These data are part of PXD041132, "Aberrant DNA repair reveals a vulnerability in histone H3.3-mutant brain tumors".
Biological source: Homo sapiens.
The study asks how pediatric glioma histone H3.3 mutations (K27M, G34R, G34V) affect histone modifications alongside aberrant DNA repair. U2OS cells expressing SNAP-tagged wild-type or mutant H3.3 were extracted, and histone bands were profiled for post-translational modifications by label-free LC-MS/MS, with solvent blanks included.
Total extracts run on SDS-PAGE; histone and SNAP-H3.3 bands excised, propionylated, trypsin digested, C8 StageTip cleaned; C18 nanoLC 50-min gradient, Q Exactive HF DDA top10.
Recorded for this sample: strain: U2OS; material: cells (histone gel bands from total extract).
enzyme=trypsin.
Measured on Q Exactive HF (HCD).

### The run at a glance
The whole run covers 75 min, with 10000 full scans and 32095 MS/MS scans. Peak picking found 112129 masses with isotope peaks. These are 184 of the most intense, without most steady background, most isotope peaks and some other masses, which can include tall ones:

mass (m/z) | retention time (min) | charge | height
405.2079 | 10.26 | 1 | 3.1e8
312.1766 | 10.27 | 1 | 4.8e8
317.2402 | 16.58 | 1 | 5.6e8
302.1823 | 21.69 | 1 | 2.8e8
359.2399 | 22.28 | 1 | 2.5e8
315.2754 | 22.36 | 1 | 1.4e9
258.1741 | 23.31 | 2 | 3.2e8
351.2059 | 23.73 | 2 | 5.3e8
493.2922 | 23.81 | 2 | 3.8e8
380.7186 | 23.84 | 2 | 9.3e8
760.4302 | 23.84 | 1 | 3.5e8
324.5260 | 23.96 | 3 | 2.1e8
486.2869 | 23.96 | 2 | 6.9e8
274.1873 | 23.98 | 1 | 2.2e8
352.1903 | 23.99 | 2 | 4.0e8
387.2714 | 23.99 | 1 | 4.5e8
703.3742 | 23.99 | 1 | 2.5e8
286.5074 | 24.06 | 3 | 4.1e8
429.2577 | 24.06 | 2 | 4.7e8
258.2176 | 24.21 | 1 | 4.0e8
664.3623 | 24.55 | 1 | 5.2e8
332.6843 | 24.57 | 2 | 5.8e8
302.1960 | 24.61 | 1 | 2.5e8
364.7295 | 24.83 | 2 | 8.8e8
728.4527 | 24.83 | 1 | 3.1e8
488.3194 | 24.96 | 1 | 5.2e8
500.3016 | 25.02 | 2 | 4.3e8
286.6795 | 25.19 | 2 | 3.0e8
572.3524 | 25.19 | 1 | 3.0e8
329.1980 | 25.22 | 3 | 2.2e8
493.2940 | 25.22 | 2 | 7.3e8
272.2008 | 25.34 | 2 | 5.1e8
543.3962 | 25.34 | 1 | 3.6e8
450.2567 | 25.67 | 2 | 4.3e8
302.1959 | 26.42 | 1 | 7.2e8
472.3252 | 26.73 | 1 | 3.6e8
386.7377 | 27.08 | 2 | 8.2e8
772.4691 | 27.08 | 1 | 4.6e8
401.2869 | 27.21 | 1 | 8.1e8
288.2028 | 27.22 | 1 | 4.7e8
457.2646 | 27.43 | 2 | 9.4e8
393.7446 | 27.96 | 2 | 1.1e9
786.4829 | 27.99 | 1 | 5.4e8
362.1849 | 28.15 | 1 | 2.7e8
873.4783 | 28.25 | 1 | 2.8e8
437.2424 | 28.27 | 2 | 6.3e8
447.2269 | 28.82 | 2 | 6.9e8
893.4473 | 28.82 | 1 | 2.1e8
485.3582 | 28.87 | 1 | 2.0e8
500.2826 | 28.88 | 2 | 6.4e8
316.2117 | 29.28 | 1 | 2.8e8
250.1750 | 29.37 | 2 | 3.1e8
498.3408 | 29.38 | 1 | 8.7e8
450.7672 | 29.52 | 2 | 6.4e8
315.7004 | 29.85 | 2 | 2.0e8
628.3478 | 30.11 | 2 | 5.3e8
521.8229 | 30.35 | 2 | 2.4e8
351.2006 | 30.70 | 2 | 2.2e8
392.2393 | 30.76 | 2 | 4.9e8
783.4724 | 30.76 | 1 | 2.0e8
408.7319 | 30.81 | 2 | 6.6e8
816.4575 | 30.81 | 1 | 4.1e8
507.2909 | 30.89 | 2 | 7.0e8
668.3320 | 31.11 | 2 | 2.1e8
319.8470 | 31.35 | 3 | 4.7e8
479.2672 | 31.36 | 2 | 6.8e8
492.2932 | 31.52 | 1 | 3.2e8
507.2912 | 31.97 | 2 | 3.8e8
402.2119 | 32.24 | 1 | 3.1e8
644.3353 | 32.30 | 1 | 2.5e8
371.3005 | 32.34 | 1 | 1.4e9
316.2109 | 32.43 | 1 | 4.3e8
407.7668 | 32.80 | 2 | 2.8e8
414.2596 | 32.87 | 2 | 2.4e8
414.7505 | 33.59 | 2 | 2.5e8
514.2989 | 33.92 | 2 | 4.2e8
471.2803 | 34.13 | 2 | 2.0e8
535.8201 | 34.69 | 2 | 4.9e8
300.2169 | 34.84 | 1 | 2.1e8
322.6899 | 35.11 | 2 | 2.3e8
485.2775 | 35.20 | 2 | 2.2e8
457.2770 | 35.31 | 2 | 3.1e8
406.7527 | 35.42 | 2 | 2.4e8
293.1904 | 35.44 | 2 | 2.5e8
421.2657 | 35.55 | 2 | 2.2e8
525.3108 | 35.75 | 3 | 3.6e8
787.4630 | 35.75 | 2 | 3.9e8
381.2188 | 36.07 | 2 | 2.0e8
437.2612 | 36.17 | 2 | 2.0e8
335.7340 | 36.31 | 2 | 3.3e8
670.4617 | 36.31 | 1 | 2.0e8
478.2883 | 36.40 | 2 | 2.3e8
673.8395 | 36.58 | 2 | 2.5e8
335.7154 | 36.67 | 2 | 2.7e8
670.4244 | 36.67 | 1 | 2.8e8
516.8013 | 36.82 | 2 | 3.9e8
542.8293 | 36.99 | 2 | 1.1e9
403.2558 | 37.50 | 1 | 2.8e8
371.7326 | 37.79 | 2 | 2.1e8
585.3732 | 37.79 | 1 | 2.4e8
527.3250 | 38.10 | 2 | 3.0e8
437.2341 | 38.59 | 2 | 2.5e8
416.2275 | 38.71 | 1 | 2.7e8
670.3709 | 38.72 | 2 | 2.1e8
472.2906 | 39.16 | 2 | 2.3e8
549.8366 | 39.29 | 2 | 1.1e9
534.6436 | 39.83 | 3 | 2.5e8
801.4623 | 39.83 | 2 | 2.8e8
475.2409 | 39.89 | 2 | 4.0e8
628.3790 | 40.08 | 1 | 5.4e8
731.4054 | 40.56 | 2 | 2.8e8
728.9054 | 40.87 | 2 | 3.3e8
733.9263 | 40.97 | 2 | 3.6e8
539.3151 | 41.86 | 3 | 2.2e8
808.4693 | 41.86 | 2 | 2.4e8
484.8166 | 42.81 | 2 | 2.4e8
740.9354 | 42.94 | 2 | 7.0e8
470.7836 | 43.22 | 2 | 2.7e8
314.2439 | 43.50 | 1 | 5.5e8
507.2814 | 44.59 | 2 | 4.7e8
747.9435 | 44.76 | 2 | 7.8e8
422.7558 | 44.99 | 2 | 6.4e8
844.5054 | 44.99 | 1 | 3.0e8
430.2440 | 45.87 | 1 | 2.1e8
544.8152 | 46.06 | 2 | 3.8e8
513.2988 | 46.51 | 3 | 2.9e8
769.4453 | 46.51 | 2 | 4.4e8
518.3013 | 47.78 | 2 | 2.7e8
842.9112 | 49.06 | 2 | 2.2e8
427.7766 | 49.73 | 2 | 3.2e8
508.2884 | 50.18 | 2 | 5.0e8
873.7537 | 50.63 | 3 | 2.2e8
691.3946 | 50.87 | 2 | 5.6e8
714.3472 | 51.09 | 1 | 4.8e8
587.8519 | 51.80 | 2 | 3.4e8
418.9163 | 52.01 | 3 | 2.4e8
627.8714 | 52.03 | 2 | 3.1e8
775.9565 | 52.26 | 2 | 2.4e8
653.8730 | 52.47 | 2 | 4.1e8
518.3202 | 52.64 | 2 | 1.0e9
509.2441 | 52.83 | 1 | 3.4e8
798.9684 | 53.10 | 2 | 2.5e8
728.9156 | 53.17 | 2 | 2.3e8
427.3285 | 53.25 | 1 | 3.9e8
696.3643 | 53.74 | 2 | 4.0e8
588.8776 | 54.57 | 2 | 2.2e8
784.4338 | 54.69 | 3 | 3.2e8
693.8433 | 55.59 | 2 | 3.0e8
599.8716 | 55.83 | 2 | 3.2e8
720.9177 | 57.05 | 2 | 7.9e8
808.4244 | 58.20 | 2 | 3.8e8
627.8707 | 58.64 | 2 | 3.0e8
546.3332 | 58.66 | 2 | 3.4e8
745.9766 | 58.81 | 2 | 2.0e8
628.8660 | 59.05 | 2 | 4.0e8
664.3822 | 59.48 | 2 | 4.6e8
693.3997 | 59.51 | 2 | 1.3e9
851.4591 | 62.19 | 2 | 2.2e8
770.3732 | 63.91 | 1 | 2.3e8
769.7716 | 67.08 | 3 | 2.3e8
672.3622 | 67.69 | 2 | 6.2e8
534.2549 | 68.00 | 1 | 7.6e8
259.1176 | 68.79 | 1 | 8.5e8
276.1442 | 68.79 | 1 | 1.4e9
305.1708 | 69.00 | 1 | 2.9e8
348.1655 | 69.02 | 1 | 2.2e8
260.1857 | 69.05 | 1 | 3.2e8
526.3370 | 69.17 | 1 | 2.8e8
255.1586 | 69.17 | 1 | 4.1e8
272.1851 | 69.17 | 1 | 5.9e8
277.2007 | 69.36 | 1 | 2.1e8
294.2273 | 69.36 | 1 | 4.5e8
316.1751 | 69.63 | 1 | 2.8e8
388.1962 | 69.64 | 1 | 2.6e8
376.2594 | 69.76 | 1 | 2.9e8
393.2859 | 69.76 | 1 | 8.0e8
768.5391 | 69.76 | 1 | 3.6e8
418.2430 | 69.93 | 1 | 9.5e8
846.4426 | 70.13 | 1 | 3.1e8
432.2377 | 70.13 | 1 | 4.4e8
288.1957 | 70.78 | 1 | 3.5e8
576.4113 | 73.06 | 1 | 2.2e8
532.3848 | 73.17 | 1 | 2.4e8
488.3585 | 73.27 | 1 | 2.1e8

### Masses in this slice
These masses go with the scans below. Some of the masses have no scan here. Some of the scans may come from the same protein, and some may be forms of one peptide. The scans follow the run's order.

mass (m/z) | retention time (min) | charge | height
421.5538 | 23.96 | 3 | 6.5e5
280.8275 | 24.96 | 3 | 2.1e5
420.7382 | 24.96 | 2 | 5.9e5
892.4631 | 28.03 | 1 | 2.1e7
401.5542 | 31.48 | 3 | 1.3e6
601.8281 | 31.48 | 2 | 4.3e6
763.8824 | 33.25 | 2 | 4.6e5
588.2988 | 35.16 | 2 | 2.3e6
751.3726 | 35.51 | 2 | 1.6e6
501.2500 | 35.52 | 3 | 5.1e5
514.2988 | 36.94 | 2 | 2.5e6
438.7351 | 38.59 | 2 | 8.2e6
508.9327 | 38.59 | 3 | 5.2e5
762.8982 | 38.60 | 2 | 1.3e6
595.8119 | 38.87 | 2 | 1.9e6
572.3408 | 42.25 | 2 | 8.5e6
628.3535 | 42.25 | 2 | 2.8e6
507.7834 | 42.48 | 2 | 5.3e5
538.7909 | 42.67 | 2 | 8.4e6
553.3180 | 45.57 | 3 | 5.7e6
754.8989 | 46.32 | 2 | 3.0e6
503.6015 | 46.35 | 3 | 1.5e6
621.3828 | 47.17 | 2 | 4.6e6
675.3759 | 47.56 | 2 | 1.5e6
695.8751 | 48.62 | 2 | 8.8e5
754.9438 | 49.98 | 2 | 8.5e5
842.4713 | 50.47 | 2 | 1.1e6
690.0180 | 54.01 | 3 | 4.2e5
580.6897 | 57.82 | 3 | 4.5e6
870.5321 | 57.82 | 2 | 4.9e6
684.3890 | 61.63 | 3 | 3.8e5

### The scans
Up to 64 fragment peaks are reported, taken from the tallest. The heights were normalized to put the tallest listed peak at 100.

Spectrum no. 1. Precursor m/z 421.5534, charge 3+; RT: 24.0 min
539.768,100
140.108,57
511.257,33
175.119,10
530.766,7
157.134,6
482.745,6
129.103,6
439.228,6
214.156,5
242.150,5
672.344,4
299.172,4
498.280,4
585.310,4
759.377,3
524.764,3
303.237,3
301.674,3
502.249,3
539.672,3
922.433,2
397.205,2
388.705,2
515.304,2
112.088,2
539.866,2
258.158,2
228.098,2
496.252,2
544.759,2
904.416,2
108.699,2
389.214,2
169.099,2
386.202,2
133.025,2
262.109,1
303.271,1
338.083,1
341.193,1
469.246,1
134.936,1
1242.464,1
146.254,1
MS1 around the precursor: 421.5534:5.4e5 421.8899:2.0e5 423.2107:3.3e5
Peak identities: 112.088 imm. R-NH3; 157.134 a1; 175.119 y1; 214.156 a2; 242.150 b2; 258.158 y4++; 299.172 b3; 301.674 y5++; 341.193 internal-PSR; 386.202 b4; 388.705 y7++; 439.228 y8++; 469.246 b5-H2O; 482.745 y9++; 498.280 y4-NH3; 502.249 y10-H2O++; 511.257 y10++; 515.304 y4; 530.766 y11-H2O++; 539.768 y11++; 585.310 y5-NH3; 672.344 y6-NH3; 759.377 y7-NH3
Top hit: K[+56.0262]GGSTSSSPSRR
Confidence in the match: 0.65
Other contenders: [+56.0262]-KGGSTSSSPSRR [0.25]
Too few site-determining ions to place the modification firmly.
Source protein: Delta(14)-sterol reductase LBR (LBR, Q14739)

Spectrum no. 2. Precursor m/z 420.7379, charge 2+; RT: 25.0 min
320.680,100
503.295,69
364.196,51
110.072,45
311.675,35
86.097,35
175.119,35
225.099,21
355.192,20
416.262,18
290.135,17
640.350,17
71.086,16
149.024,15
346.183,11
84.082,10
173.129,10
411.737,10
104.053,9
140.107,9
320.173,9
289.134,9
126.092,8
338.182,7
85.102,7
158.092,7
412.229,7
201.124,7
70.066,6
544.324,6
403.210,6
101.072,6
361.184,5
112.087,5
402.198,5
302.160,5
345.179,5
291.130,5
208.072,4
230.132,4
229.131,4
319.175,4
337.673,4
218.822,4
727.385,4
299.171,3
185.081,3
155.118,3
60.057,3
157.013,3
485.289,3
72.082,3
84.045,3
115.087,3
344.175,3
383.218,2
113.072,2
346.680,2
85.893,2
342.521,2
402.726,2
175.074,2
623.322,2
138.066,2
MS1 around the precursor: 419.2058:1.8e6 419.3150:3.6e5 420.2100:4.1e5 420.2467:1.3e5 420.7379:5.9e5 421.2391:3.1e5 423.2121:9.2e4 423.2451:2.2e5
Peak identities: 86.097 imm. L/I; 110.072 imm. H; 112.087 imm. R-NH3; 158.092 y1-NH3; 173.129 a2; 175.119 y1; 201.124 b2; 225.099 internal-SH; 311.675 y5-H2O++; 320.173 b3-H2O; 320.680 y5++; 338.182 b3; 355.192 y6-H2O++; 364.196 y6++; 411.737 parent-H2O++; 412.229 parent-NH3++; 416.262 y3; 503.295 y4; 623.322 y5-NH3; 640.350 y5; 727.385 y6
Top hit: LSHSGK[+56.0262]R
Confidence in the match: 0.90
Other contenders: -
Source protein: Mitochondrial dynamics protein MIEF1 (MIEF1, Q9NQG6)

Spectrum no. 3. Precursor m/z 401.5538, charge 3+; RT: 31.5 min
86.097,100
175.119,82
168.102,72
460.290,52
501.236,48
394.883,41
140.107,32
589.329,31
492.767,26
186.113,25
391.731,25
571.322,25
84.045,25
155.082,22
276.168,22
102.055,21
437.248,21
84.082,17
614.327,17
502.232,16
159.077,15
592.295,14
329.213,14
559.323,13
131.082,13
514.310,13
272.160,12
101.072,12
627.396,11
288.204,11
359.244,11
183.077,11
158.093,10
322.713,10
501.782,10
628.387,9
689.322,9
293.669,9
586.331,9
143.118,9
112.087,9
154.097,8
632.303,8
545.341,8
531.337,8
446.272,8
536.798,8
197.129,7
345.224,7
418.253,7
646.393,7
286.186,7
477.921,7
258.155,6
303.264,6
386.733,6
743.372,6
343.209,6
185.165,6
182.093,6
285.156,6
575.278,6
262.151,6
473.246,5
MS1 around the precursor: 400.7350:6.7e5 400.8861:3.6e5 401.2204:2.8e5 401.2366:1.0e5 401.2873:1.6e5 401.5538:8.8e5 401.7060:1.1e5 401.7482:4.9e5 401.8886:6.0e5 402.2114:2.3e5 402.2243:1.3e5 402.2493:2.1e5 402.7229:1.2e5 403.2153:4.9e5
Peak identities: 84.045 imm. E-H2O; 86.097 imm. L/I; 102.055 imm. E; 112.087 imm. R-NH3; 158.093 y1-NH3; 175.119 y1; 258.155 b2; 276.168 y2; 460.290 y3; 473.246 y7++; 501.236 b4; 571.322 y4-H2O; 586.331 a5; 589.329 y4; 614.327 b5; 743.372 b6
Top hit: TRENLEK[+56.0262]TR
Confidence in the match: 0.90
Other contenders: -
Source protein: Caveolae-associated protein 1 (CAVIN1, Q6NZI2)

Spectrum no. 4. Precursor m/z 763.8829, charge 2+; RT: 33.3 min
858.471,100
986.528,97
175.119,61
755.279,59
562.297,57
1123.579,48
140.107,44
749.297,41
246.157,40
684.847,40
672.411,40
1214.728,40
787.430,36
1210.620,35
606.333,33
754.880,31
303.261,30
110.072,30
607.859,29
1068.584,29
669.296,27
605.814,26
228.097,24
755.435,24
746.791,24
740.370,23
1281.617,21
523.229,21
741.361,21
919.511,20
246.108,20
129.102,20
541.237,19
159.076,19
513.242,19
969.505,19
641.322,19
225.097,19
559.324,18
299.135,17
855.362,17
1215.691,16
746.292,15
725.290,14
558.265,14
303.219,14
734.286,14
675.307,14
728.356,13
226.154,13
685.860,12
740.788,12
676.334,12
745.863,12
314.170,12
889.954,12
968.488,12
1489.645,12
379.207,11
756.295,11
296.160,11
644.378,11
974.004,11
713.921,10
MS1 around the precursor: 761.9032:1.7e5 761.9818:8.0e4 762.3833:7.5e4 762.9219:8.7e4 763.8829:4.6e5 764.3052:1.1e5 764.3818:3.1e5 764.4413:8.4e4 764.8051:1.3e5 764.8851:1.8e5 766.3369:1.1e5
Peak identities: 110.072 imm. H; 159.076 b2; 175.119 y1; 225.097 internal-SH; 228.097 b3-H2O; 246.108 b3; 246.157 y2; 296.160 internal-K[+56.0262]E-H2O; 299.135 b4-H2O; 314.170 internal-K[+56.0262]E; 513.242 a6; 523.229 b6-H2O; 541.237 b6; 559.324 y4; 562.297 y9++; 605.814 y10++; 669.296 b7; 672.411 y5; 676.334 y12-NH3++; 684.847 y12++; 754.880 parent-H2O++; 787.430 y6; 855.362 b9; 858.471 y7; 969.505 y8-NH3; 986.528 y8; 1123.579 y9; 1210.620 y10; 1281.617 b12
Top hit: SASASHQADIK[+56.0262]EAR
Confidence in the match: 0.90
Other contenders: -
Source protein: Delta(14)-sterol reductase LBR (LBR, Q14739)

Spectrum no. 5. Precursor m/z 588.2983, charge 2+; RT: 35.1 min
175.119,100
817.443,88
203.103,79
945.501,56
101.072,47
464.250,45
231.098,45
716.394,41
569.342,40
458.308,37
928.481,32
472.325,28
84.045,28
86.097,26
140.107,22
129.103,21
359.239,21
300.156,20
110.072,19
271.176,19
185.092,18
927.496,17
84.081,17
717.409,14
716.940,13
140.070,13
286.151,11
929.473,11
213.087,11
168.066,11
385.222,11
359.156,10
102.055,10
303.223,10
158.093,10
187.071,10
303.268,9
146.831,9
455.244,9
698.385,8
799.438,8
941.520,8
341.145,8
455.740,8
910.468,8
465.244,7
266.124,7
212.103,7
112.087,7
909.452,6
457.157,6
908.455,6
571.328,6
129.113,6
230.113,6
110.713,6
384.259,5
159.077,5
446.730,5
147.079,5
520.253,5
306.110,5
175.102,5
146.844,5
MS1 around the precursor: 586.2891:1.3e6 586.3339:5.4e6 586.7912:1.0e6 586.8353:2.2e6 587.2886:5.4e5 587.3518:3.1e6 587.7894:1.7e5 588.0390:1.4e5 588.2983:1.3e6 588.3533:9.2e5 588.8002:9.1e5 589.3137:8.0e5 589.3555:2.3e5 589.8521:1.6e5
Peak identities: 84.045 imm. E-H2O; 86.097 imm. L/I; 101.072 imm. Q; 102.055 imm. E; 112.087 imm. R-NH3; 129.113 imm. R; 158.093 y1-NH3; 175.119 y1; 203.103 a2; 212.103 internal-QT-H2O; 213.087 b2-H2O; 230.113 internal-QT; 231.098 b2; 341.145 b3-H2O; 359.156 b3; 359.239 y2; 464.250 y7-H2O++; 472.325 y3; 569.342 y4-H2O; 698.385 y5-H2O; 716.394 y5; 799.438 y6-H2O; 817.443 y6; 927.496 y7-H2O; 928.481 y7-NH3; 945.501 y7
Top hit: TEQTEDLK[+56.0262]R
Confidence in the match: 0.90
Other contenders: -
Source protein: Serine/threonine-protein phosphatase CPPED1 (CPPED1, Q9BRF8)

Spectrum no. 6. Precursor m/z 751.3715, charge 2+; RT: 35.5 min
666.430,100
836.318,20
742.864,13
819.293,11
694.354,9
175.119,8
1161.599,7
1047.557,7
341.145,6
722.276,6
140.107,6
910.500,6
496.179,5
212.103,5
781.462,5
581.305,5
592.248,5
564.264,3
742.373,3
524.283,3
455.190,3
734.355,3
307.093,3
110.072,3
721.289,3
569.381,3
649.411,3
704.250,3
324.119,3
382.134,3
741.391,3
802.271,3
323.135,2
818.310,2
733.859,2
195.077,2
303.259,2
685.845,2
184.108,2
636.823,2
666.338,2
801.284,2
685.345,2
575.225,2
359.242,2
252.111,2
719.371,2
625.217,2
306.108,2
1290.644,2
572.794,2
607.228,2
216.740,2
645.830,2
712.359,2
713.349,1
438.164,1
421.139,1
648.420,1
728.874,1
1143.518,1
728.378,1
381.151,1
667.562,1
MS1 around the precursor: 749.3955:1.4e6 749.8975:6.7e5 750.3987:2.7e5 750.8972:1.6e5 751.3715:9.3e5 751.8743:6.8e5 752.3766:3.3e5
Peak identities: 110.072 imm. H; 175.119 y1; 184.108 a2; 195.077 b2-NH3; 212.103 b2; 252.111 internal-NH; 323.135 b3-H2O; 324.119 b3-NH3; 341.145 b3; 359.242 y2; 381.151 internal-ENH; 382.134 internal-HED; 438.164 b4-NH3; 455.190 b4; 496.179 internal-NHED; 524.283 y8++; 569.381 y4; 572.794 y9-NH3++; 575.225 b5-NH3; 581.305 y9++; 592.248 b5; 636.823 y10-H2O++; 645.830 y10++; 649.411 y5-NH3; 666.430 y5; 685.345 y11-H2O++; 685.845 y11-NH3++; 694.354 y11++; 721.289 b6; 722.276 internal-PENHED; 742.373 parent-H2O++; 742.864 parent-NH3++; 781.462 y6; 818.310 b7-H2O; 819.293 b7-NH3; 836.318 b7; 910.500 y7; 1047.557 y8; 1143.518 b10; 1161.599 y9; 1290.644 y10
Top hit: NPENHEDPPLK[+56.0262]R
Confidence in the match: 0.90
Other contenders: -
Source protein: tRNA (guanine(37)-N(1))-methyltransferase (TRMT5, Q32P41)

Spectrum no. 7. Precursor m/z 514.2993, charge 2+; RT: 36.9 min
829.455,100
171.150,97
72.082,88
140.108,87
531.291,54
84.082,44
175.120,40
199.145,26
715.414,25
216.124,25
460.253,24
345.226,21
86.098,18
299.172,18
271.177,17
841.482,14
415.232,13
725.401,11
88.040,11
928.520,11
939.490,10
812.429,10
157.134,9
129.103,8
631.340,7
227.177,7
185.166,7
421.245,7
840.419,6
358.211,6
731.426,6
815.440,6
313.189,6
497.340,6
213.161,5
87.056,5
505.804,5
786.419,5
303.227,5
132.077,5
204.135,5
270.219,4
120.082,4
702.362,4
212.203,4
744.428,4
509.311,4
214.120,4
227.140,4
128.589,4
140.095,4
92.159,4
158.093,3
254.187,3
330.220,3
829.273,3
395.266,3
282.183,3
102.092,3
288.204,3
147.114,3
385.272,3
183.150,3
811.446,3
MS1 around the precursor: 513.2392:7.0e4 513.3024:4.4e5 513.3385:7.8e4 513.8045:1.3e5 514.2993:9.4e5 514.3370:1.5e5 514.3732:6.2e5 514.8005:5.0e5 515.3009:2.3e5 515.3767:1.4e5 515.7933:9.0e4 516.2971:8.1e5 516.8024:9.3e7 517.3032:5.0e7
Peak identities: 72.082 imm. V; 87.056 imm. N; 88.040 imm. D; 158.093 y1-NH3; 171.150 a2; 175.120 y1; 199.145 b2; 214.120 internal-VN; 271.177 internal-NK[+56.0262]-CO; 299.172 internal-NK[+56.0262]; 313.189 b3; 345.226 y3; 358.211 y6++; 415.232 y7++; 460.253 y4; 531.291 y5; 715.414 y6; 811.446 y7-H2O; 812.429 y7-NH3; 829.455 y7; 928.520 y8
Top hit: VVNK[+56.0262]ADAVR
Confidence in the match: 0.90
Other contenders: -
Source protein: Inter-alpha-trypsin inhibitor heavy chain H4 (ITIH4, Q3T052, Bos taurus), a common contaminant

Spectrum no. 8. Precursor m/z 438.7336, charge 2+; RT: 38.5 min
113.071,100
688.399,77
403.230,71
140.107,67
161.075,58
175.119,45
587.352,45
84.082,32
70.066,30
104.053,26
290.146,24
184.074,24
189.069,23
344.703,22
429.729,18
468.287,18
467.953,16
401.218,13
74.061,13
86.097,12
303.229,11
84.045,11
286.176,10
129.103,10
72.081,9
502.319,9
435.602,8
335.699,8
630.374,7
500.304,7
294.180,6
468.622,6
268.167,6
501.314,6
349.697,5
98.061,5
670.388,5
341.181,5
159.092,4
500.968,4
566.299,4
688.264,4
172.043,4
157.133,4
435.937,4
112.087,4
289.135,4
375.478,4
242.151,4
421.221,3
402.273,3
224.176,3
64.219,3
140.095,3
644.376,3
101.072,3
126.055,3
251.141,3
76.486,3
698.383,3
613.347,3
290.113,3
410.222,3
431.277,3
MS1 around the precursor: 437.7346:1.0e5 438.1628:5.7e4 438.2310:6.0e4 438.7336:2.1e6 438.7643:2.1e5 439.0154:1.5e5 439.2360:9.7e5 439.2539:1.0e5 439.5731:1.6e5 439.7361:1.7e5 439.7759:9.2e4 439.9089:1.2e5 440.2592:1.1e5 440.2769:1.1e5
Peak identities: 74.061 imm. T; 86.097 imm. L/I; 104.053 imm. M; 112.087 imm. R-NH3; 161.075 a2; 175.119 y1; 189.069 b2; 268.167 internal-TK[+56.0262]-H2O; 286.176 internal-TK[+56.0262]; 290.146 y2; 294.180 y4++; 335.699 y5-H2O++; 344.703 y5++; 401.218 y6-H2O++; 403.230 y3; 410.222 y6++; 429.729 parent-H2O++; 587.352 y4; 670.388 y5-H2O; 688.399 y5
Top hit: GMTK[+56.0262]LDR
Confidence in the match: 0.90
Other contenders: -
Source protein: tRNA (guanine(37)-N(1))-methyltransferase (TRMT5, Q32P41)

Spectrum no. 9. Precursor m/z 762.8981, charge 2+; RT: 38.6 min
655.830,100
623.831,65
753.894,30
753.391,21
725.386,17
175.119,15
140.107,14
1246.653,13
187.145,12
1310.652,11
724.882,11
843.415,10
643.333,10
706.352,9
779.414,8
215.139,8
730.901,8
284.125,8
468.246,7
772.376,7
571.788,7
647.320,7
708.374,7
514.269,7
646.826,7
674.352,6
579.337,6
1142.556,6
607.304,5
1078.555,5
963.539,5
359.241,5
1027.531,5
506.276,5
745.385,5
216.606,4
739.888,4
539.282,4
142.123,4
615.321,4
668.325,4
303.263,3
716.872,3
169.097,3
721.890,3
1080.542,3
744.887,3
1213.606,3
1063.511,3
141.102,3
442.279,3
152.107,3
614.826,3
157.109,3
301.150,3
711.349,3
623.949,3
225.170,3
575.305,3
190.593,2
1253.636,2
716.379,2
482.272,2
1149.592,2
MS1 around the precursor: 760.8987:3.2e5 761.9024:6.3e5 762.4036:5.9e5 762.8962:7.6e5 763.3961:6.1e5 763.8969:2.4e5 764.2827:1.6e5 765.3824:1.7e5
Peak identities: 141.102 internal-PA-CO; 157.109 y1-H2O; 169.097 internal-PA; 175.119 y1; 187.145 a2; 215.139 b2; 284.125 internal-PAD; 359.241 y2; 442.279 y3-CH4SO; 468.246 internal-PADK[+56.0262]; 482.272 y7-CH4SO++; 506.276 y3; 514.269 y7++; 539.282 internal-PADK[+56.0262]A; 571.788 y8++; 575.305 y9-CH4SO++; 579.337 y4-CH4SO; 607.304 y9++; 623.831 y10-CH4SO++; 643.333 y4; 646.826 y10-H2O++; 647.320 y10-NH3++; 655.830 y10++; 668.325 internal-PADK[+56.0262]AE; 674.352 y11-CH4SO++; 706.352 y11++; 708.374 y5-CH4SO; 730.901 parent-CH4SO++; 753.894 parent-H2O++; 772.376 y5; 779.414 y6-CH4SO; 843.415 y6; 963.539 y7-CH4SO; 1027.531 y7; 1142.556 y8; 1213.606 y9; 1246.653 y10-CH4SO; 1310.652 y10
Top hit: LTPADK[+56.0262]AEHM[+15.9949]K[+56.0262]R
Confidence in the match: 0.90
Other contenders: -
Source protein: Lipid droplet-regulating VLDL assembly factor AUP1 (AUP1, Q9Y679)

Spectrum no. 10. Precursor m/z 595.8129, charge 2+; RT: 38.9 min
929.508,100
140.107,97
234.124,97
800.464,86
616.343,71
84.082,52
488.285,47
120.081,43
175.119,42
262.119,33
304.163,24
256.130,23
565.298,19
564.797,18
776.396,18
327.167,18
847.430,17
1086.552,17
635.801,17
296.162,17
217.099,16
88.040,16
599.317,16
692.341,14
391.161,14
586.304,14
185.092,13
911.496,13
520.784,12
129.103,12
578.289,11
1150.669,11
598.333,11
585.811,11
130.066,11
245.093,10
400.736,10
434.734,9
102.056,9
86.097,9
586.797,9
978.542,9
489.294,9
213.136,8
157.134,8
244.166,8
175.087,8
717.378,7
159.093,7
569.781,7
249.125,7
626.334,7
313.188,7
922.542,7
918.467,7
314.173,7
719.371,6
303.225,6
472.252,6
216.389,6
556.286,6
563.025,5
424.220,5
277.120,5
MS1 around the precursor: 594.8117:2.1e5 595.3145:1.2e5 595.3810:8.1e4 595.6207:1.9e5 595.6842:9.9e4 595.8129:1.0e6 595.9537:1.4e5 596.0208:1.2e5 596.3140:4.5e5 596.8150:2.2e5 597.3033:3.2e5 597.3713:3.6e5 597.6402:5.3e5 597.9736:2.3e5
Peak identities: 102.056 imm. E; 120.081 imm. F; 175.119 y1; 234.124 a2; 245.093 b2-NH3; 249.125 internal-FE-CO; 262.119 b2; 277.120 internal-FE; 296.162 internal-EK[+56.0262]-H2O; 304.163 y2; 313.188 internal-K[+56.0262]Q; 314.173 internal-EK[+56.0262]; 391.161 b3; 400.736 y5++; 488.285 y3; 598.333 y4-H2O; 599.317 y4-NH3; 616.343 y4; 800.464 y5; 911.496 y6-H2O; 929.508 y6
Top hit: NFEK[+56.0262]QK[+56.0262]ER
Confidence in the match: 0.90
Other contenders: -
Source protein: Ribosomal L1 domain-containing protein 1 (RSL1D1, O76021)

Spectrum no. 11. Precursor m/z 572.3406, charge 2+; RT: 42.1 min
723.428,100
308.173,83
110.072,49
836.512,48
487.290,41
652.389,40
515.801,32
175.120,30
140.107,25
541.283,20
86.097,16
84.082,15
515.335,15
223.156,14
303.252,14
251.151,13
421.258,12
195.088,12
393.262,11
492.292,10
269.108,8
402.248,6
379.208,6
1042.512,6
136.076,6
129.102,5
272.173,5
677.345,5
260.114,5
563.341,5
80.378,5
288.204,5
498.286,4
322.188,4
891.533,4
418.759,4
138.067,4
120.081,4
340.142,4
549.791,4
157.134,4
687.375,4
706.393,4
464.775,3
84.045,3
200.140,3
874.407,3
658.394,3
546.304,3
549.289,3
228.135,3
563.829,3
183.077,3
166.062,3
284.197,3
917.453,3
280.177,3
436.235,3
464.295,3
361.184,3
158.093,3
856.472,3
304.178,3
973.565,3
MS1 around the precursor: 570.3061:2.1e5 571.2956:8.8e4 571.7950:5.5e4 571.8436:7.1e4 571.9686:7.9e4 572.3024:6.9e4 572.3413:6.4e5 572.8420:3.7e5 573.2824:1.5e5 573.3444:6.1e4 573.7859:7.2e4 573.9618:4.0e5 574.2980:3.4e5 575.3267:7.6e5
Peak identities: 86.097 imm. L/I; 110.072 imm. H; 158.093 y1-NH3; 175.120 y1; 195.088 internal-GH; 200.140 internal-LN-CO; 223.156 internal-HI-CO; 228.135 internal-LN; 251.151 internal-HI; 280.177 a3; 288.204 y2; 308.173 b3; 322.188 internal-HIA; 379.208 internal-GHIA; 393.262 a4; 402.248 y3; 418.759 y7++; 421.258 b4; 436.235 internal-AHLN; 487.290 y8++; 492.292 b5; 515.335 y4; 515.801 y9++; 563.341 parent-H2O++; 563.829 parent-NH3++; 652.389 y5; 706.393 y6-NH3; 723.428 y6; 836.512 y7; 856.472 b8; 973.565 y8
Top hit: IGHIAHLNLR
Confidence in the match: 0.99
Other contenders: -
Source protein: tRNA (guanine(37)-N(1))-methyltransferase (TRMT5, Q32P41)

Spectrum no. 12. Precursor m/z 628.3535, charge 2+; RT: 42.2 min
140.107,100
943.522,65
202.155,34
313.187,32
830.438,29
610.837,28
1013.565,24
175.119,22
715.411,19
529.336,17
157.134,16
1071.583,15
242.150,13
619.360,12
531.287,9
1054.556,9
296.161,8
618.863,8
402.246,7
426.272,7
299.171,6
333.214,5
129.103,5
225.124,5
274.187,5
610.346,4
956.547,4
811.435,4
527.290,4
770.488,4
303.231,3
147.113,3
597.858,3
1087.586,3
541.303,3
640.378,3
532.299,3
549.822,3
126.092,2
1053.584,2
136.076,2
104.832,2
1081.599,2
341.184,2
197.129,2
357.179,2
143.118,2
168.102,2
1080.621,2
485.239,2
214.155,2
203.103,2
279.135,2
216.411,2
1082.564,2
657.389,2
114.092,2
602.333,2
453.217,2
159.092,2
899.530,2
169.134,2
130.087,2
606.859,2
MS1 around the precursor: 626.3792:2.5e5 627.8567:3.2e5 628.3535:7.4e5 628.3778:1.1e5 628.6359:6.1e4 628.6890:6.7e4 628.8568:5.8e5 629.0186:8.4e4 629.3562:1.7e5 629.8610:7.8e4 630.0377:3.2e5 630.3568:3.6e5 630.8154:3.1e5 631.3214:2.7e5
Peak identities: 157.134 a1; 175.119 y1; 214.155 internal-QL-CO; 242.150 internal-QL; 274.187 y2; 296.161 b2-NH3; 313.187 b2; 357.179 internal-QLD; 402.246 y3; 426.272 b3; 527.290 y8-H2O++; 531.287 y4; 532.299 b8-H2O++; 541.303 b4; 715.411 y5; 830.438 y6; 943.522 y7; 1054.556 y8-NH3; 1071.583 y8; 1081.599 b8
Top hit: K[+56.0262]QLDK[+56.0262]EQVR
Confidence in the match: 0.85
Other contenders: -
Source protein: Ribosomal L1 domain-containing protein 1 (RSL1D1, O76021)

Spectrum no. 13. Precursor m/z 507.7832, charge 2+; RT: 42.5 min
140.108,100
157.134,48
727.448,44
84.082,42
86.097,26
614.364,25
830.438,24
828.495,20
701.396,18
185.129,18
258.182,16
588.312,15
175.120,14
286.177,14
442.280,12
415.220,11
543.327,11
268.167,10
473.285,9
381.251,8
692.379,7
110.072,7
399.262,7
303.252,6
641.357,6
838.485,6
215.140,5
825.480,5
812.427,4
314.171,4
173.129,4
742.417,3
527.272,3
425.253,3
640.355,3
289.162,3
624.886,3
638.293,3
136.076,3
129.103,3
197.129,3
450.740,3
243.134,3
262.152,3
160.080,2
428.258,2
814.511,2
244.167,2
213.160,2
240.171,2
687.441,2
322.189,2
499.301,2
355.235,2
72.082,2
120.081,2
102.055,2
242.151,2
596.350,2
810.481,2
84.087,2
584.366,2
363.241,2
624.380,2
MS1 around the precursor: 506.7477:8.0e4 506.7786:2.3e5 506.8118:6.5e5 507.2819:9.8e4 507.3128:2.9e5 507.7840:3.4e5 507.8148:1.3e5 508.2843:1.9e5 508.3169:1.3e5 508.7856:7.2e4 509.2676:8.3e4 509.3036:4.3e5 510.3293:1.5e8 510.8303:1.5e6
Peak identities: 86.097 imm. L/I; 102.055 imm. E; 157.134 a2; 175.120 y1; 185.129 b2; 286.177 a3; 289.162 y2; 314.171 b3; 473.285 y3; 588.312 y4; 701.396 y5; 812.427 y6-H2O; 830.438 y6
Top hit: ALELDK[+56.0262]NR
Confidence in the match: 0.90
Other contenders: -
Source protein: Centromere protein P (CENPP, Q6IPU0)

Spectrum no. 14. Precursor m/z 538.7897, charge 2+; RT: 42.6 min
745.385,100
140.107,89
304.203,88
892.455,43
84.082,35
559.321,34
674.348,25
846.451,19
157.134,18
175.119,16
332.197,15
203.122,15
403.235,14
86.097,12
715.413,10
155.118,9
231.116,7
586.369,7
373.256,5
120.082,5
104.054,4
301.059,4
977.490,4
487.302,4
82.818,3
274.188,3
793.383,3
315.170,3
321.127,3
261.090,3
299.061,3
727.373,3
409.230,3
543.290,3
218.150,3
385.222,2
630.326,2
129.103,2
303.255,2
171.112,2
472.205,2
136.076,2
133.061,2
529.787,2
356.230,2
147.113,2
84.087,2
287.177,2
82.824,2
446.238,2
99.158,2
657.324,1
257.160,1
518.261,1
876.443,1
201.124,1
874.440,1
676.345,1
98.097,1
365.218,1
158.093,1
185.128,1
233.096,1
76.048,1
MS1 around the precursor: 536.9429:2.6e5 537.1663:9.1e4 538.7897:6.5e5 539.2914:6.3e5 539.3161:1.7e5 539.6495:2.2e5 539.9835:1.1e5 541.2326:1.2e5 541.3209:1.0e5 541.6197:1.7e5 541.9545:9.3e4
Peak identities: 120.082 imm. F; 157.134 a1; 158.093 y1-NH3; 175.119 y1; 257.160 y2-NH3; 274.188 y2; 304.203 a2; 315.170 b2-NH3; 332.197 b2; 356.230 y3-NH3; 373.256 y3; 385.222 b3-H2O; 403.235 b3; 518.261 b4; 529.787 parent-H2O++; 559.321 y5; 657.324 y6-NH3; 674.348 y6; 727.373 y7-H2O; 745.385 y7; 874.440 y8-H2O; 892.455 y8
Top hit: K[+56.0262]FADGEVVR
Confidence in the match: 0.85
Other contenders: -
Source protein: Delta(14)-sterol reductase LBR (LBR, Q14739)

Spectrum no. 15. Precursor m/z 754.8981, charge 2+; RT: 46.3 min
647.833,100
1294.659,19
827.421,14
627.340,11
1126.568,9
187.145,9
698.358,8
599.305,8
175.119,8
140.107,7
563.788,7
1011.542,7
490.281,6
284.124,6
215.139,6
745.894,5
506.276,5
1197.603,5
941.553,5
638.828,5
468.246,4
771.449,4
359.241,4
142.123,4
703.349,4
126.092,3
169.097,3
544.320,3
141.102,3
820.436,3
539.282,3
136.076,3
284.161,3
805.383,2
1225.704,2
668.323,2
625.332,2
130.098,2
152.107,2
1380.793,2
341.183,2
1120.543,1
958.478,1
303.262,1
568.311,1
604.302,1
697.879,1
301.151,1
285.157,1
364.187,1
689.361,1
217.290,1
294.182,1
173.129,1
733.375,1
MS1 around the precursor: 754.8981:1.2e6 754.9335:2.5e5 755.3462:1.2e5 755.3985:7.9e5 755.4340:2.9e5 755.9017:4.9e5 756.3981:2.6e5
Relative to scan 9, the neutral mass is about 16.00 Da lighter. Recurring here: that scan's b2, y1 and y2. Moved by the same mass, divided by the ion's charge: scan 9's y3 to 490.281, y4 to 627.340, y6 to 827.421, y7 to 1011.542, y7++ to 506.276.
Peak identities: 141.102 internal-PA-CO; 169.097 internal-PA; 175.119 y1; 187.145 a2; 215.139 b2; 284.124 internal-PAD; 294.182 b3-H2O; 359.241 y2; 468.246 internal-PADK[+56.0262]; 490.281 y3; 506.276 y7++; 539.282 internal-PADK[+56.0262]A; 563.788 y8++; 599.305 y9++; 627.340 y4; 638.828 y10-H2O++; 647.833 y10++; 668.323 internal-PADK[+56.0262]AE; 698.358 y11++; 745.894 parent-H2O++; 827.421 y6; 1011.542 y7; 1126.568 y8; 1197.603 y9; 1294.659 y10
Top hit: LTPADK[+56.0262]AEHMK[+56.0262]R
Confidence in the match: 0.90
Other contenders: -
Source protein: Lipid droplet-regulating VLDL assembly factor AUP1 (AUP1, Q9Y679)

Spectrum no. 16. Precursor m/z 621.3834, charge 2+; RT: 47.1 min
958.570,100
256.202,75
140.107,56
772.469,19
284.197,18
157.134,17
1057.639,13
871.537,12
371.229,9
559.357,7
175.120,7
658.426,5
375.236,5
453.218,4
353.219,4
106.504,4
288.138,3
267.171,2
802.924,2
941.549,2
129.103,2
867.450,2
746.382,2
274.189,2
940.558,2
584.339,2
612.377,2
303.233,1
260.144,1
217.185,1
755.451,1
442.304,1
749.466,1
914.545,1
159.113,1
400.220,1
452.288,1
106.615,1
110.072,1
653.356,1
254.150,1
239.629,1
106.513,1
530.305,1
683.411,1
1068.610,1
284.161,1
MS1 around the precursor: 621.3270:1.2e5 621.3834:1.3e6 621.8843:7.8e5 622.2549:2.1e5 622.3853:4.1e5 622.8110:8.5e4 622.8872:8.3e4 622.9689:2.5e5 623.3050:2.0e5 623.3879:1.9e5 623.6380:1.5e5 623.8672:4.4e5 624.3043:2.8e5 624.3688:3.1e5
Peak identities: 157.134 a1; 175.120 y1; 256.202 a2; 267.171 b2-NH3; 274.189 y2; 284.161 b5-NH3++; 284.197 b2; 353.219 b3-H2O; 371.229 b3; 375.236 y3; 400.220 internal-VSVN; 452.288 b4-H2O; 559.357 y4; 584.339 b5; 612.377 parent-H2O++; 658.426 y5; 683.411 b6; 772.469 y6; 871.537 y7; 940.558 y8-H2O; 941.549 y8-NH3; 958.570 y8; 1057.639 y9
Top hit: K[+56.0262]VSVNVK[+56.0262]TVR
Confidence in the match: 0.85
Other contenders: [+56.0262]-KVSVNVK[+56.0262]TVR [0.05]
Too few site-determining ions to place the modification firmly.
Source protein: Caveolae-associated protein 1 (CAVIN1, Q6NZI2)

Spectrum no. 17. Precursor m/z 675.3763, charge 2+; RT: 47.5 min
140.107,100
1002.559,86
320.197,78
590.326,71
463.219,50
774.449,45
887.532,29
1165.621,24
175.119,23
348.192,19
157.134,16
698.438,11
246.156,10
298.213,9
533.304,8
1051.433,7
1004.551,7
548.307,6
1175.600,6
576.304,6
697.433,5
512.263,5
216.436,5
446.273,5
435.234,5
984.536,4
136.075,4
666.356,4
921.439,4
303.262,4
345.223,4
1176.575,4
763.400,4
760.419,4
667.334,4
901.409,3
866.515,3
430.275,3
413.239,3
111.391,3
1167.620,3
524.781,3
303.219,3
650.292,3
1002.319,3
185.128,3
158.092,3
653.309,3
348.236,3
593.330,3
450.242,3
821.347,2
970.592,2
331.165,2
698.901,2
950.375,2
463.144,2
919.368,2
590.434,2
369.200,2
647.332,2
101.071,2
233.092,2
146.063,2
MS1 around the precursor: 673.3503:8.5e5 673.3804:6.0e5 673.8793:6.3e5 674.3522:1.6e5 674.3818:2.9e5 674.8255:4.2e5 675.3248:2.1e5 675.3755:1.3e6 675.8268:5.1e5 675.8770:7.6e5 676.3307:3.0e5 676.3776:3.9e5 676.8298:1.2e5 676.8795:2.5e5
Peak identities: 136.075 imm. Y; 157.134 a1; 158.092 y1-NH3; 175.119 y1; 246.156 y2; 298.213 internal-LK[+56.0262]; 320.197 a2; 331.165 b2-NH3; 345.223 y3; 348.192 b2; 413.239 internal-DLK[+56.0262]; 446.273 y4; 463.219 b3; 533.304 y5; 548.307 a4; 576.304 b4; 590.326 y6; 760.419 b5; 774.449 y7; 887.532 y8; 1002.559 y9; 1165.621 y10
Top hit: K[+56.0262]YDLK[+56.0262]GSTVAR
Confidence in the match: 0.90
Other contenders: -
Source protein: Phosphatidylinositol 5-phosphate 4-kinase type-2 alpha (PIP4K2A, P48426) (or a close relative)

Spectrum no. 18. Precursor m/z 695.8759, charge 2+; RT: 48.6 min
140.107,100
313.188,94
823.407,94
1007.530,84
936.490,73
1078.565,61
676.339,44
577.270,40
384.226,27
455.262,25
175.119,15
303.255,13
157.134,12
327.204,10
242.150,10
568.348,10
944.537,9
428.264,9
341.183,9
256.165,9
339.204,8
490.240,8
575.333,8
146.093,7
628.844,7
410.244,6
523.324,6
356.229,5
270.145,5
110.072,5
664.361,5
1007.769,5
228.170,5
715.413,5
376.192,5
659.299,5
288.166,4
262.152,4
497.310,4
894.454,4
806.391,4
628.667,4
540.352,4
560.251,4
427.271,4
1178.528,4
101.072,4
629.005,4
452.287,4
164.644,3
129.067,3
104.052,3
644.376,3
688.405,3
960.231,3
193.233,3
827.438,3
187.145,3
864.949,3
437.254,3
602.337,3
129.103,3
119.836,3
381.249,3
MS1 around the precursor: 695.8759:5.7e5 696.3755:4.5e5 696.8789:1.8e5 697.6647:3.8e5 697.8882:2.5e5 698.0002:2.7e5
Peak identities: 101.072 a2; 129.067 b2; 175.119 y1; 228.170 internal-K[+56.0262]A-CO; 242.150 internal-GK[+56.0262]; 256.165 internal-K[+56.0262]A; 262.152 y2; 313.188 b3; 327.204 internal-K[+56.0262]AA; 356.229 a4; 376.192 y3; 384.226 b4; 437.254 b5-H2O; 455.262 b5; 490.240 y4; 540.352 a6; 568.348 b6; 577.270 y5; 676.339 y6; 715.413 b7; 823.407 y7; 936.490 y8; 1007.530 y9; 1078.565 y10
Top hit: AGK[+56.0262]AALFVSNNSR
Confidence in the match: 0.90
Other contenders: -
Source protein: Chronophin (PDXP, Q96GD0)

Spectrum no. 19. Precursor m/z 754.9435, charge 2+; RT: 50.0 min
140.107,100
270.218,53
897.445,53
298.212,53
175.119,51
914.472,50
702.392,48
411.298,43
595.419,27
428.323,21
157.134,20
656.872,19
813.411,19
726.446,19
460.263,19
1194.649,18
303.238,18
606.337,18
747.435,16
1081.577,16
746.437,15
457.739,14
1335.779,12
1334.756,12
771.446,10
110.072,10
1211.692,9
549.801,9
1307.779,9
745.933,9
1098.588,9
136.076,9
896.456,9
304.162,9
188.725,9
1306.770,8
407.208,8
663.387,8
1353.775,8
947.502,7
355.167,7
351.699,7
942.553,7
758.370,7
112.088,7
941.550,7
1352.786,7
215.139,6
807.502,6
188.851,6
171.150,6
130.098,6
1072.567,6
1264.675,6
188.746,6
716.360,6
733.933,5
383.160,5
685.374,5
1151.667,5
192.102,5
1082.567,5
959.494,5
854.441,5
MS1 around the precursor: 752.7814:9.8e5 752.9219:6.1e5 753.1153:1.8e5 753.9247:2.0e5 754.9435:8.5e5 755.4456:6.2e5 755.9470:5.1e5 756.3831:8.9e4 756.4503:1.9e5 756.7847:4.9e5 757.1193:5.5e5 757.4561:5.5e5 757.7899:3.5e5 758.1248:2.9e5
Peak identities: 112.088 imm. R-NH3; 157.134 a1; 175.119 y1; 270.218 a2; 298.212 b2; 304.162 y2; 351.699 y5++; 411.298 b3; 457.739 y7++; 460.263 y3; 549.801 y8++; 595.419 b4; 606.337 y9++; 702.392 y5; 745.933 parent-H2O++; 746.437 parent-NH3++; 807.502 b6; 896.456 y7-H2O; 897.445 y7-NH3; 914.472 y7; 1081.577 y8-NH3; 1098.588 y8; 1194.649 y9-NH3
Top hit: K[+56.0262]LLK[+56.0262]PDIERER
Confidence in the match: 0.90
Other contenders: -
Source protein: Transcription elongation factor, mitochondrial (TEFM, Q96QE5)

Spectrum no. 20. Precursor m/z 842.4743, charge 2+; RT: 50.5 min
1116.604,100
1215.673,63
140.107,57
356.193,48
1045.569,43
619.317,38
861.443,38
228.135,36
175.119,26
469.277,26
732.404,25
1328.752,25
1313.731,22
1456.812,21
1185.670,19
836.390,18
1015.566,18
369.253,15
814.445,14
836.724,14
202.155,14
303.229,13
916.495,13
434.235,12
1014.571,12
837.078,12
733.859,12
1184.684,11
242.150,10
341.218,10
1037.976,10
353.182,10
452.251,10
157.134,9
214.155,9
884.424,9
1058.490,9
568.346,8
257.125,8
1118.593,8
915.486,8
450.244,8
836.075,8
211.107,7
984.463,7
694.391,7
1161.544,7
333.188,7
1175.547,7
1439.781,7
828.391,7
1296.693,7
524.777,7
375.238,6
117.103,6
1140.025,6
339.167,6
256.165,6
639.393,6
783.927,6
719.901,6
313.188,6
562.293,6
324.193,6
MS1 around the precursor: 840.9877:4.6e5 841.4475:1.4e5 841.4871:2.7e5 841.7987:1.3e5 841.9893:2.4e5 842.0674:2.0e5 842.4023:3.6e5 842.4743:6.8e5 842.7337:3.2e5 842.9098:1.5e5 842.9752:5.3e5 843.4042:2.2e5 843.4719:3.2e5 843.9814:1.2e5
Peak identities: 175.119 y1; 211.107 b2-NH3; 214.155 internal-QL-CO; 228.135 b2; 242.150 internal-QL; 256.165 internal-AK[+56.0262]; 257.125 internal-QQ; 333.188 y3; 339.167 b3-NH3; 341.218 internal-QLV; 356.193 b3; 434.235 y4; 452.251 b4-NH3; 469.277 b4; 562.293 y5; 568.346 b5; 619.317 y6; 719.901 y13-H2O++; 732.404 y7; 783.927 y14-H2O++; 861.443 y8; 1045.569 y9; 1116.604 y10; 1215.673 y11; 1328.752 y12; 1439.781 y13-NH3; 1456.812 y13
Top hit: VQQLVAK[+56.0262]ELGQTGTR
Confidence in the match: 0.90
Other contenders: -
Source protein: Lipid droplet-regulating VLDL assembly factor AUP1 (AUP1, Q9Y679)

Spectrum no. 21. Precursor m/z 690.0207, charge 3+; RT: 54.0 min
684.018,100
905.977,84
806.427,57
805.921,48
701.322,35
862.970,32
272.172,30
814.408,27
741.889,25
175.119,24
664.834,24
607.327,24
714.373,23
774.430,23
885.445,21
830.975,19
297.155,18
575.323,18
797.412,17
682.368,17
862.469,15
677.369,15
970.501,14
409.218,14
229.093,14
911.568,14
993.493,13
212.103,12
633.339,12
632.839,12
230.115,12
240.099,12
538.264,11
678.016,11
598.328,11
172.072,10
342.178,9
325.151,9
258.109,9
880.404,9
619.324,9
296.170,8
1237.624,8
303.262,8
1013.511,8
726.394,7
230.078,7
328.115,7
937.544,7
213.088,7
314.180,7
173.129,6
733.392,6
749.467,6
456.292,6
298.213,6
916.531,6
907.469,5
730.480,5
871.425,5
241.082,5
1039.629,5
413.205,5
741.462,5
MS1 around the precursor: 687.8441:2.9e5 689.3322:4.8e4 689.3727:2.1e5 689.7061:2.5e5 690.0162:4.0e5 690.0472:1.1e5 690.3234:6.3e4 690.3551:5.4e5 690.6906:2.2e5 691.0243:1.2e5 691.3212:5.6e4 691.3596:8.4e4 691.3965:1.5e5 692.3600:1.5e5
Peak identities: 175.119 y1; 230.115 a2; 240.099 b2-H2O; 241.082 b2-NH3; 258.109 b2; 328.115 b3-NH3; 409.218 y3; 538.264 y4; 598.328 internal-QERK[+56.0262]; 677.369 y10++; 684.018 parent-H2O+++; 701.322 y5; 741.889 y11++; 797.412 y12-NH3++; 805.921 y12++; 806.427 y12++ M+1; 814.408 y6; 862.469 y13++; 862.970 y13++ M+1; 871.425 b7; 885.445 y7; 905.977 y14++; 970.501 y15++; 1013.511 y8; 1237.624 b10-NH3
Top hit: QESLQERK[+56.0262]QALYEYAR
Confidence in the match: 0.90
Other contenders: -
Source protein: Lipid droplet-regulating VLDL assembly factor AUP1 (AUP1, Q9Y679)

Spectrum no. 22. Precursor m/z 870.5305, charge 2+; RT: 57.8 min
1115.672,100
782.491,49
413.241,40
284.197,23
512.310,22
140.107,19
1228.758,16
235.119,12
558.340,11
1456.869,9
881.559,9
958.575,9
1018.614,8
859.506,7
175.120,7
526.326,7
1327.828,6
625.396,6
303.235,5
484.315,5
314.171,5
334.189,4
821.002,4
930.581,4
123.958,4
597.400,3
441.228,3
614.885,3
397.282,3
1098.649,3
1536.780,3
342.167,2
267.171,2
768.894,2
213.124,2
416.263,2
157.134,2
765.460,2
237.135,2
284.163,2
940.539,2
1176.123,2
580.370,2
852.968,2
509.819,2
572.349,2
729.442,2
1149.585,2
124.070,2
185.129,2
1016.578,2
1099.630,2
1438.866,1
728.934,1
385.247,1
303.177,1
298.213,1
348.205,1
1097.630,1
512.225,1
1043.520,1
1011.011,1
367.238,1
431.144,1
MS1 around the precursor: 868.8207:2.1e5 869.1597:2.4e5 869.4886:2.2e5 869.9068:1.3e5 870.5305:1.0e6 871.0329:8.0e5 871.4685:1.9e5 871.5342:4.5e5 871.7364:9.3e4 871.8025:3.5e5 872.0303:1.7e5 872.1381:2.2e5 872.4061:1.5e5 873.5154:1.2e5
Peak identities: 175.120 y1; 235.119 internal-PH; 237.135 internal-HV; 267.171 b2-NH3; 284.197 b2; 303.177 y2; 314.171 internal-K[+56.0262]E; 334.189 internal-PHV; 348.205 internal-LPH; 367.238 internal-VPLG; 385.247 a3; 413.241 b3; 416.263 y3; 484.315 a4; 512.310 b4; 526.326 internal-K[+56.0262]EVL; 558.340 y10++; 572.349 y5; 597.400 a5; 614.885 y11++; 625.396 b5; 728.934 y13++; 729.442 y13++ M+1; 765.460 y7-NH3; 782.491 y7; 821.002 y14++; 859.506 b7; 881.559 y8; 930.581 a8; 958.575 b8; 1018.614 y9; 1098.649 y10-NH3; 1115.672 y10; 1228.758 y11; 1327.828 y12; 1438.866 y13-H2O; 1456.869 y13
Top hit: VK[+56.0262]EVLPHVPLGVIQR
Confidence in the match: 0.90
Other contenders: -
Source protein: Lipid droplet-regulating VLDL assembly factor AUP1 (AUP1, Q9Y679)

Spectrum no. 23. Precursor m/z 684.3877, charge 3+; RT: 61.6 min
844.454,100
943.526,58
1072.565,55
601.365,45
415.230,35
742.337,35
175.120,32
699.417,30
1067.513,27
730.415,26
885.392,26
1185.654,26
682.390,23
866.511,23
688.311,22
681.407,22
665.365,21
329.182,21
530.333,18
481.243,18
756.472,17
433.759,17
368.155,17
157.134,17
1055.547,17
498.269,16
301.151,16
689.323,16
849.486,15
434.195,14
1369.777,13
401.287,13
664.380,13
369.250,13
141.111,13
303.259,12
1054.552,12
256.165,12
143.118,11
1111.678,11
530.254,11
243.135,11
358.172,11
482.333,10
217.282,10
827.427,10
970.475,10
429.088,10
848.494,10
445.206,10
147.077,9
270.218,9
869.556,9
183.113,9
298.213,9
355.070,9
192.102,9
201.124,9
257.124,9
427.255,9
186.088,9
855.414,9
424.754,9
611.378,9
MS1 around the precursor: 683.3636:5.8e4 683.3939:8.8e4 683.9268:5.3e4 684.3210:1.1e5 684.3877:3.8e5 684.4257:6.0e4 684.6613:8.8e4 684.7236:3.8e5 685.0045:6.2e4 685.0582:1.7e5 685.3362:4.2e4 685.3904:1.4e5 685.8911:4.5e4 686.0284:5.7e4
Peak identities: 175.120 y1; 186.088 internal-GQ; 243.135 internal-LE; 257.124 b3; 270.218 internal-IK[+56.0262]-CO; 298.213 internal-IK[+56.0262]; 368.155 b4-NH3; 369.250 internal-K[+56.0262]K[+56.0262]; 401.287 y3; 424.754 b7-H2O++; 427.255 internal-K[+56.0262]LE; 433.759 b7++; 481.243 b5-NH3; 482.333 internal-IK[+56.0262]K[+56.0262]; 498.269 b5; 530.333 y4; 601.365 y5; 611.378 internal-K[+56.0262]K[+56.0262]LE; 664.380 b6-H2O; 665.365 b6-NH3; 682.390 b6; 730.415 y6; 827.427 y7-NH3; 844.454 y7; 848.494 b7-H2O; 849.486 b7-NH3; 866.511 b7; 943.526 y8; 1054.552 y9-H2O; 1055.547 y9-NH3; 1072.565 y9; 1185.654 y10; 1369.777 y11
Top hit: QAGQIK[+56.0262]K[+56.0262]LEVNEAELLR
Confidence in the match: 0.90
Other contenders: -
Source protein: Caveolae-associated protein 1 (CAVIN1, Q6NZI2)

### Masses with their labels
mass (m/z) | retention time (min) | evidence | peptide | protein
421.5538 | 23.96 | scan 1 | K[+56.0262]GGSTSSSPSRR (site uncertain) | LBR
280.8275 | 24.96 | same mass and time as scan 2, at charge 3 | LSHSGK[+56.0262]R | MIEF1
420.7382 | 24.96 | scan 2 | LSHSGK[+56.0262]R | MIEF1
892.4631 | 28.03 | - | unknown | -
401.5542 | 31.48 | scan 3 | TRENLEK[+56.0262]TR | CAVIN1
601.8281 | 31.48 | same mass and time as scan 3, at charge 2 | TRENLEK[+56.0262]TR | CAVIN1
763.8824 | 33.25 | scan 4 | SASASHQADIK[+56.0262]EAR | LBR
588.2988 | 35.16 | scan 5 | TEQTEDLK[+56.0262]R | CPPED1
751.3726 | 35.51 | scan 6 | NPENHEDPPLK[+56.0262]R | TRMT5
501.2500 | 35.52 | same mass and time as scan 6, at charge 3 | NPENHEDPPLK[+56.0262]R | TRMT5
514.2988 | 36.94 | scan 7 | VVNK[+56.0262]ADAVR | ITIH4 of Bos taurus, a contaminant
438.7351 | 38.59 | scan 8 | GMTK[+56.0262]LDR | TRMT5
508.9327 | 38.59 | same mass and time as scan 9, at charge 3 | LTPADK[+56.0262]AEHM[+15.9949]K[+56.0262]R | AUP1
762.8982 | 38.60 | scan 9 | LTPADK[+56.0262]AEHM[+15.9949]K[+56.0262]R | AUP1
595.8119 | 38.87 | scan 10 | NFEK[+56.0262]QK[+56.0262]ER | RSL1D1
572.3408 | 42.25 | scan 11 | IGHIAHLNLR | TRMT5
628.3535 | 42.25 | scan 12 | K[+56.0262]QLDK[+56.0262]EQVR | RSL1D1
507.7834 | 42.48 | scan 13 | ALELDK[+56.0262]NR | CENPP
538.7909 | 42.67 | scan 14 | K[+56.0262]FADGEVVR | LBR
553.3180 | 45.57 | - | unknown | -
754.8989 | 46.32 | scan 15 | LTPADK[+56.0262]AEHMK[+56.0262]R | AUP1
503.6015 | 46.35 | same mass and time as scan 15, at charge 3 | LTPADK[+56.0262]AEHMK[+56.0262]R | AUP1
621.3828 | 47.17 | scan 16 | K[+56.0262]VSVNVK[+56.0262]TVR (site uncertain) | CAVIN1
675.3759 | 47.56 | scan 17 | K[+56.0262]YDLK[+56.0262]GSTVAR | PIP4K2A (or a close relative)
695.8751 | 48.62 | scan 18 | AGK[+56.0262]AALFVSNNSR | PDXP
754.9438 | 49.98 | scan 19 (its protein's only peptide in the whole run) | K[+56.0262]LLK[+56.0262]PDIERER | TEFM (rests on one peptide)
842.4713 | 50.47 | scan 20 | VQQLVAK[+56.0262]ELGQTGTR | AUP1
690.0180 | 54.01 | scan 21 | QESLQERK[+56.0262]QALYEYAR | AUP1
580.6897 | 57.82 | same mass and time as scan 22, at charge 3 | VK[+56.0262]EVLPHVPLGVIQR | AUP1
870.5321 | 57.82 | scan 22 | VK[+56.0262]EVLPHVPLGVIQR | AUP1
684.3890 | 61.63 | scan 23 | QAGQIK[+56.0262]K[+56.0262]LEVNEAELLR | CAVIN1

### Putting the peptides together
- Scans 1, 4 and 14: 3 peptides of Delta(14)-sterol reductase LBR (LBR, Q14739). These scans cover residues 5-13, 64-75 and 97-110 of its 615 residues.
- Scans 3, 16 and 23: 3 peptides of Caveolae-associated protein 1 (CAVIN1, Q6NZI2). These scans cover residues 116-125, 131-147 and 248-256 of its 390 residues.
- Scans 6, 8 and 11: 3 peptides of tRNA (guanine(37)-N(1))-methyltransferase (TRMT5, Q32P41). These scans cover residues 81-87, 203-212 and 480-491 of its 509 residues.
- Scans 9, 15, 20, 21 and 22: 4 peptides of Lipid droplet-regulating VLDL assembly factor AUP1 (AUP1, Q9Y679). These scans cover residues 244-270, 304-318 and 383-398 of its 410 residues.
- Scans 10 and 12: 2 peptides of Ribosomal L1 domain-containing protein 1 (RSL1D1, O76021). These scans cover residues 29-37 and 295-302 of its 490 residues.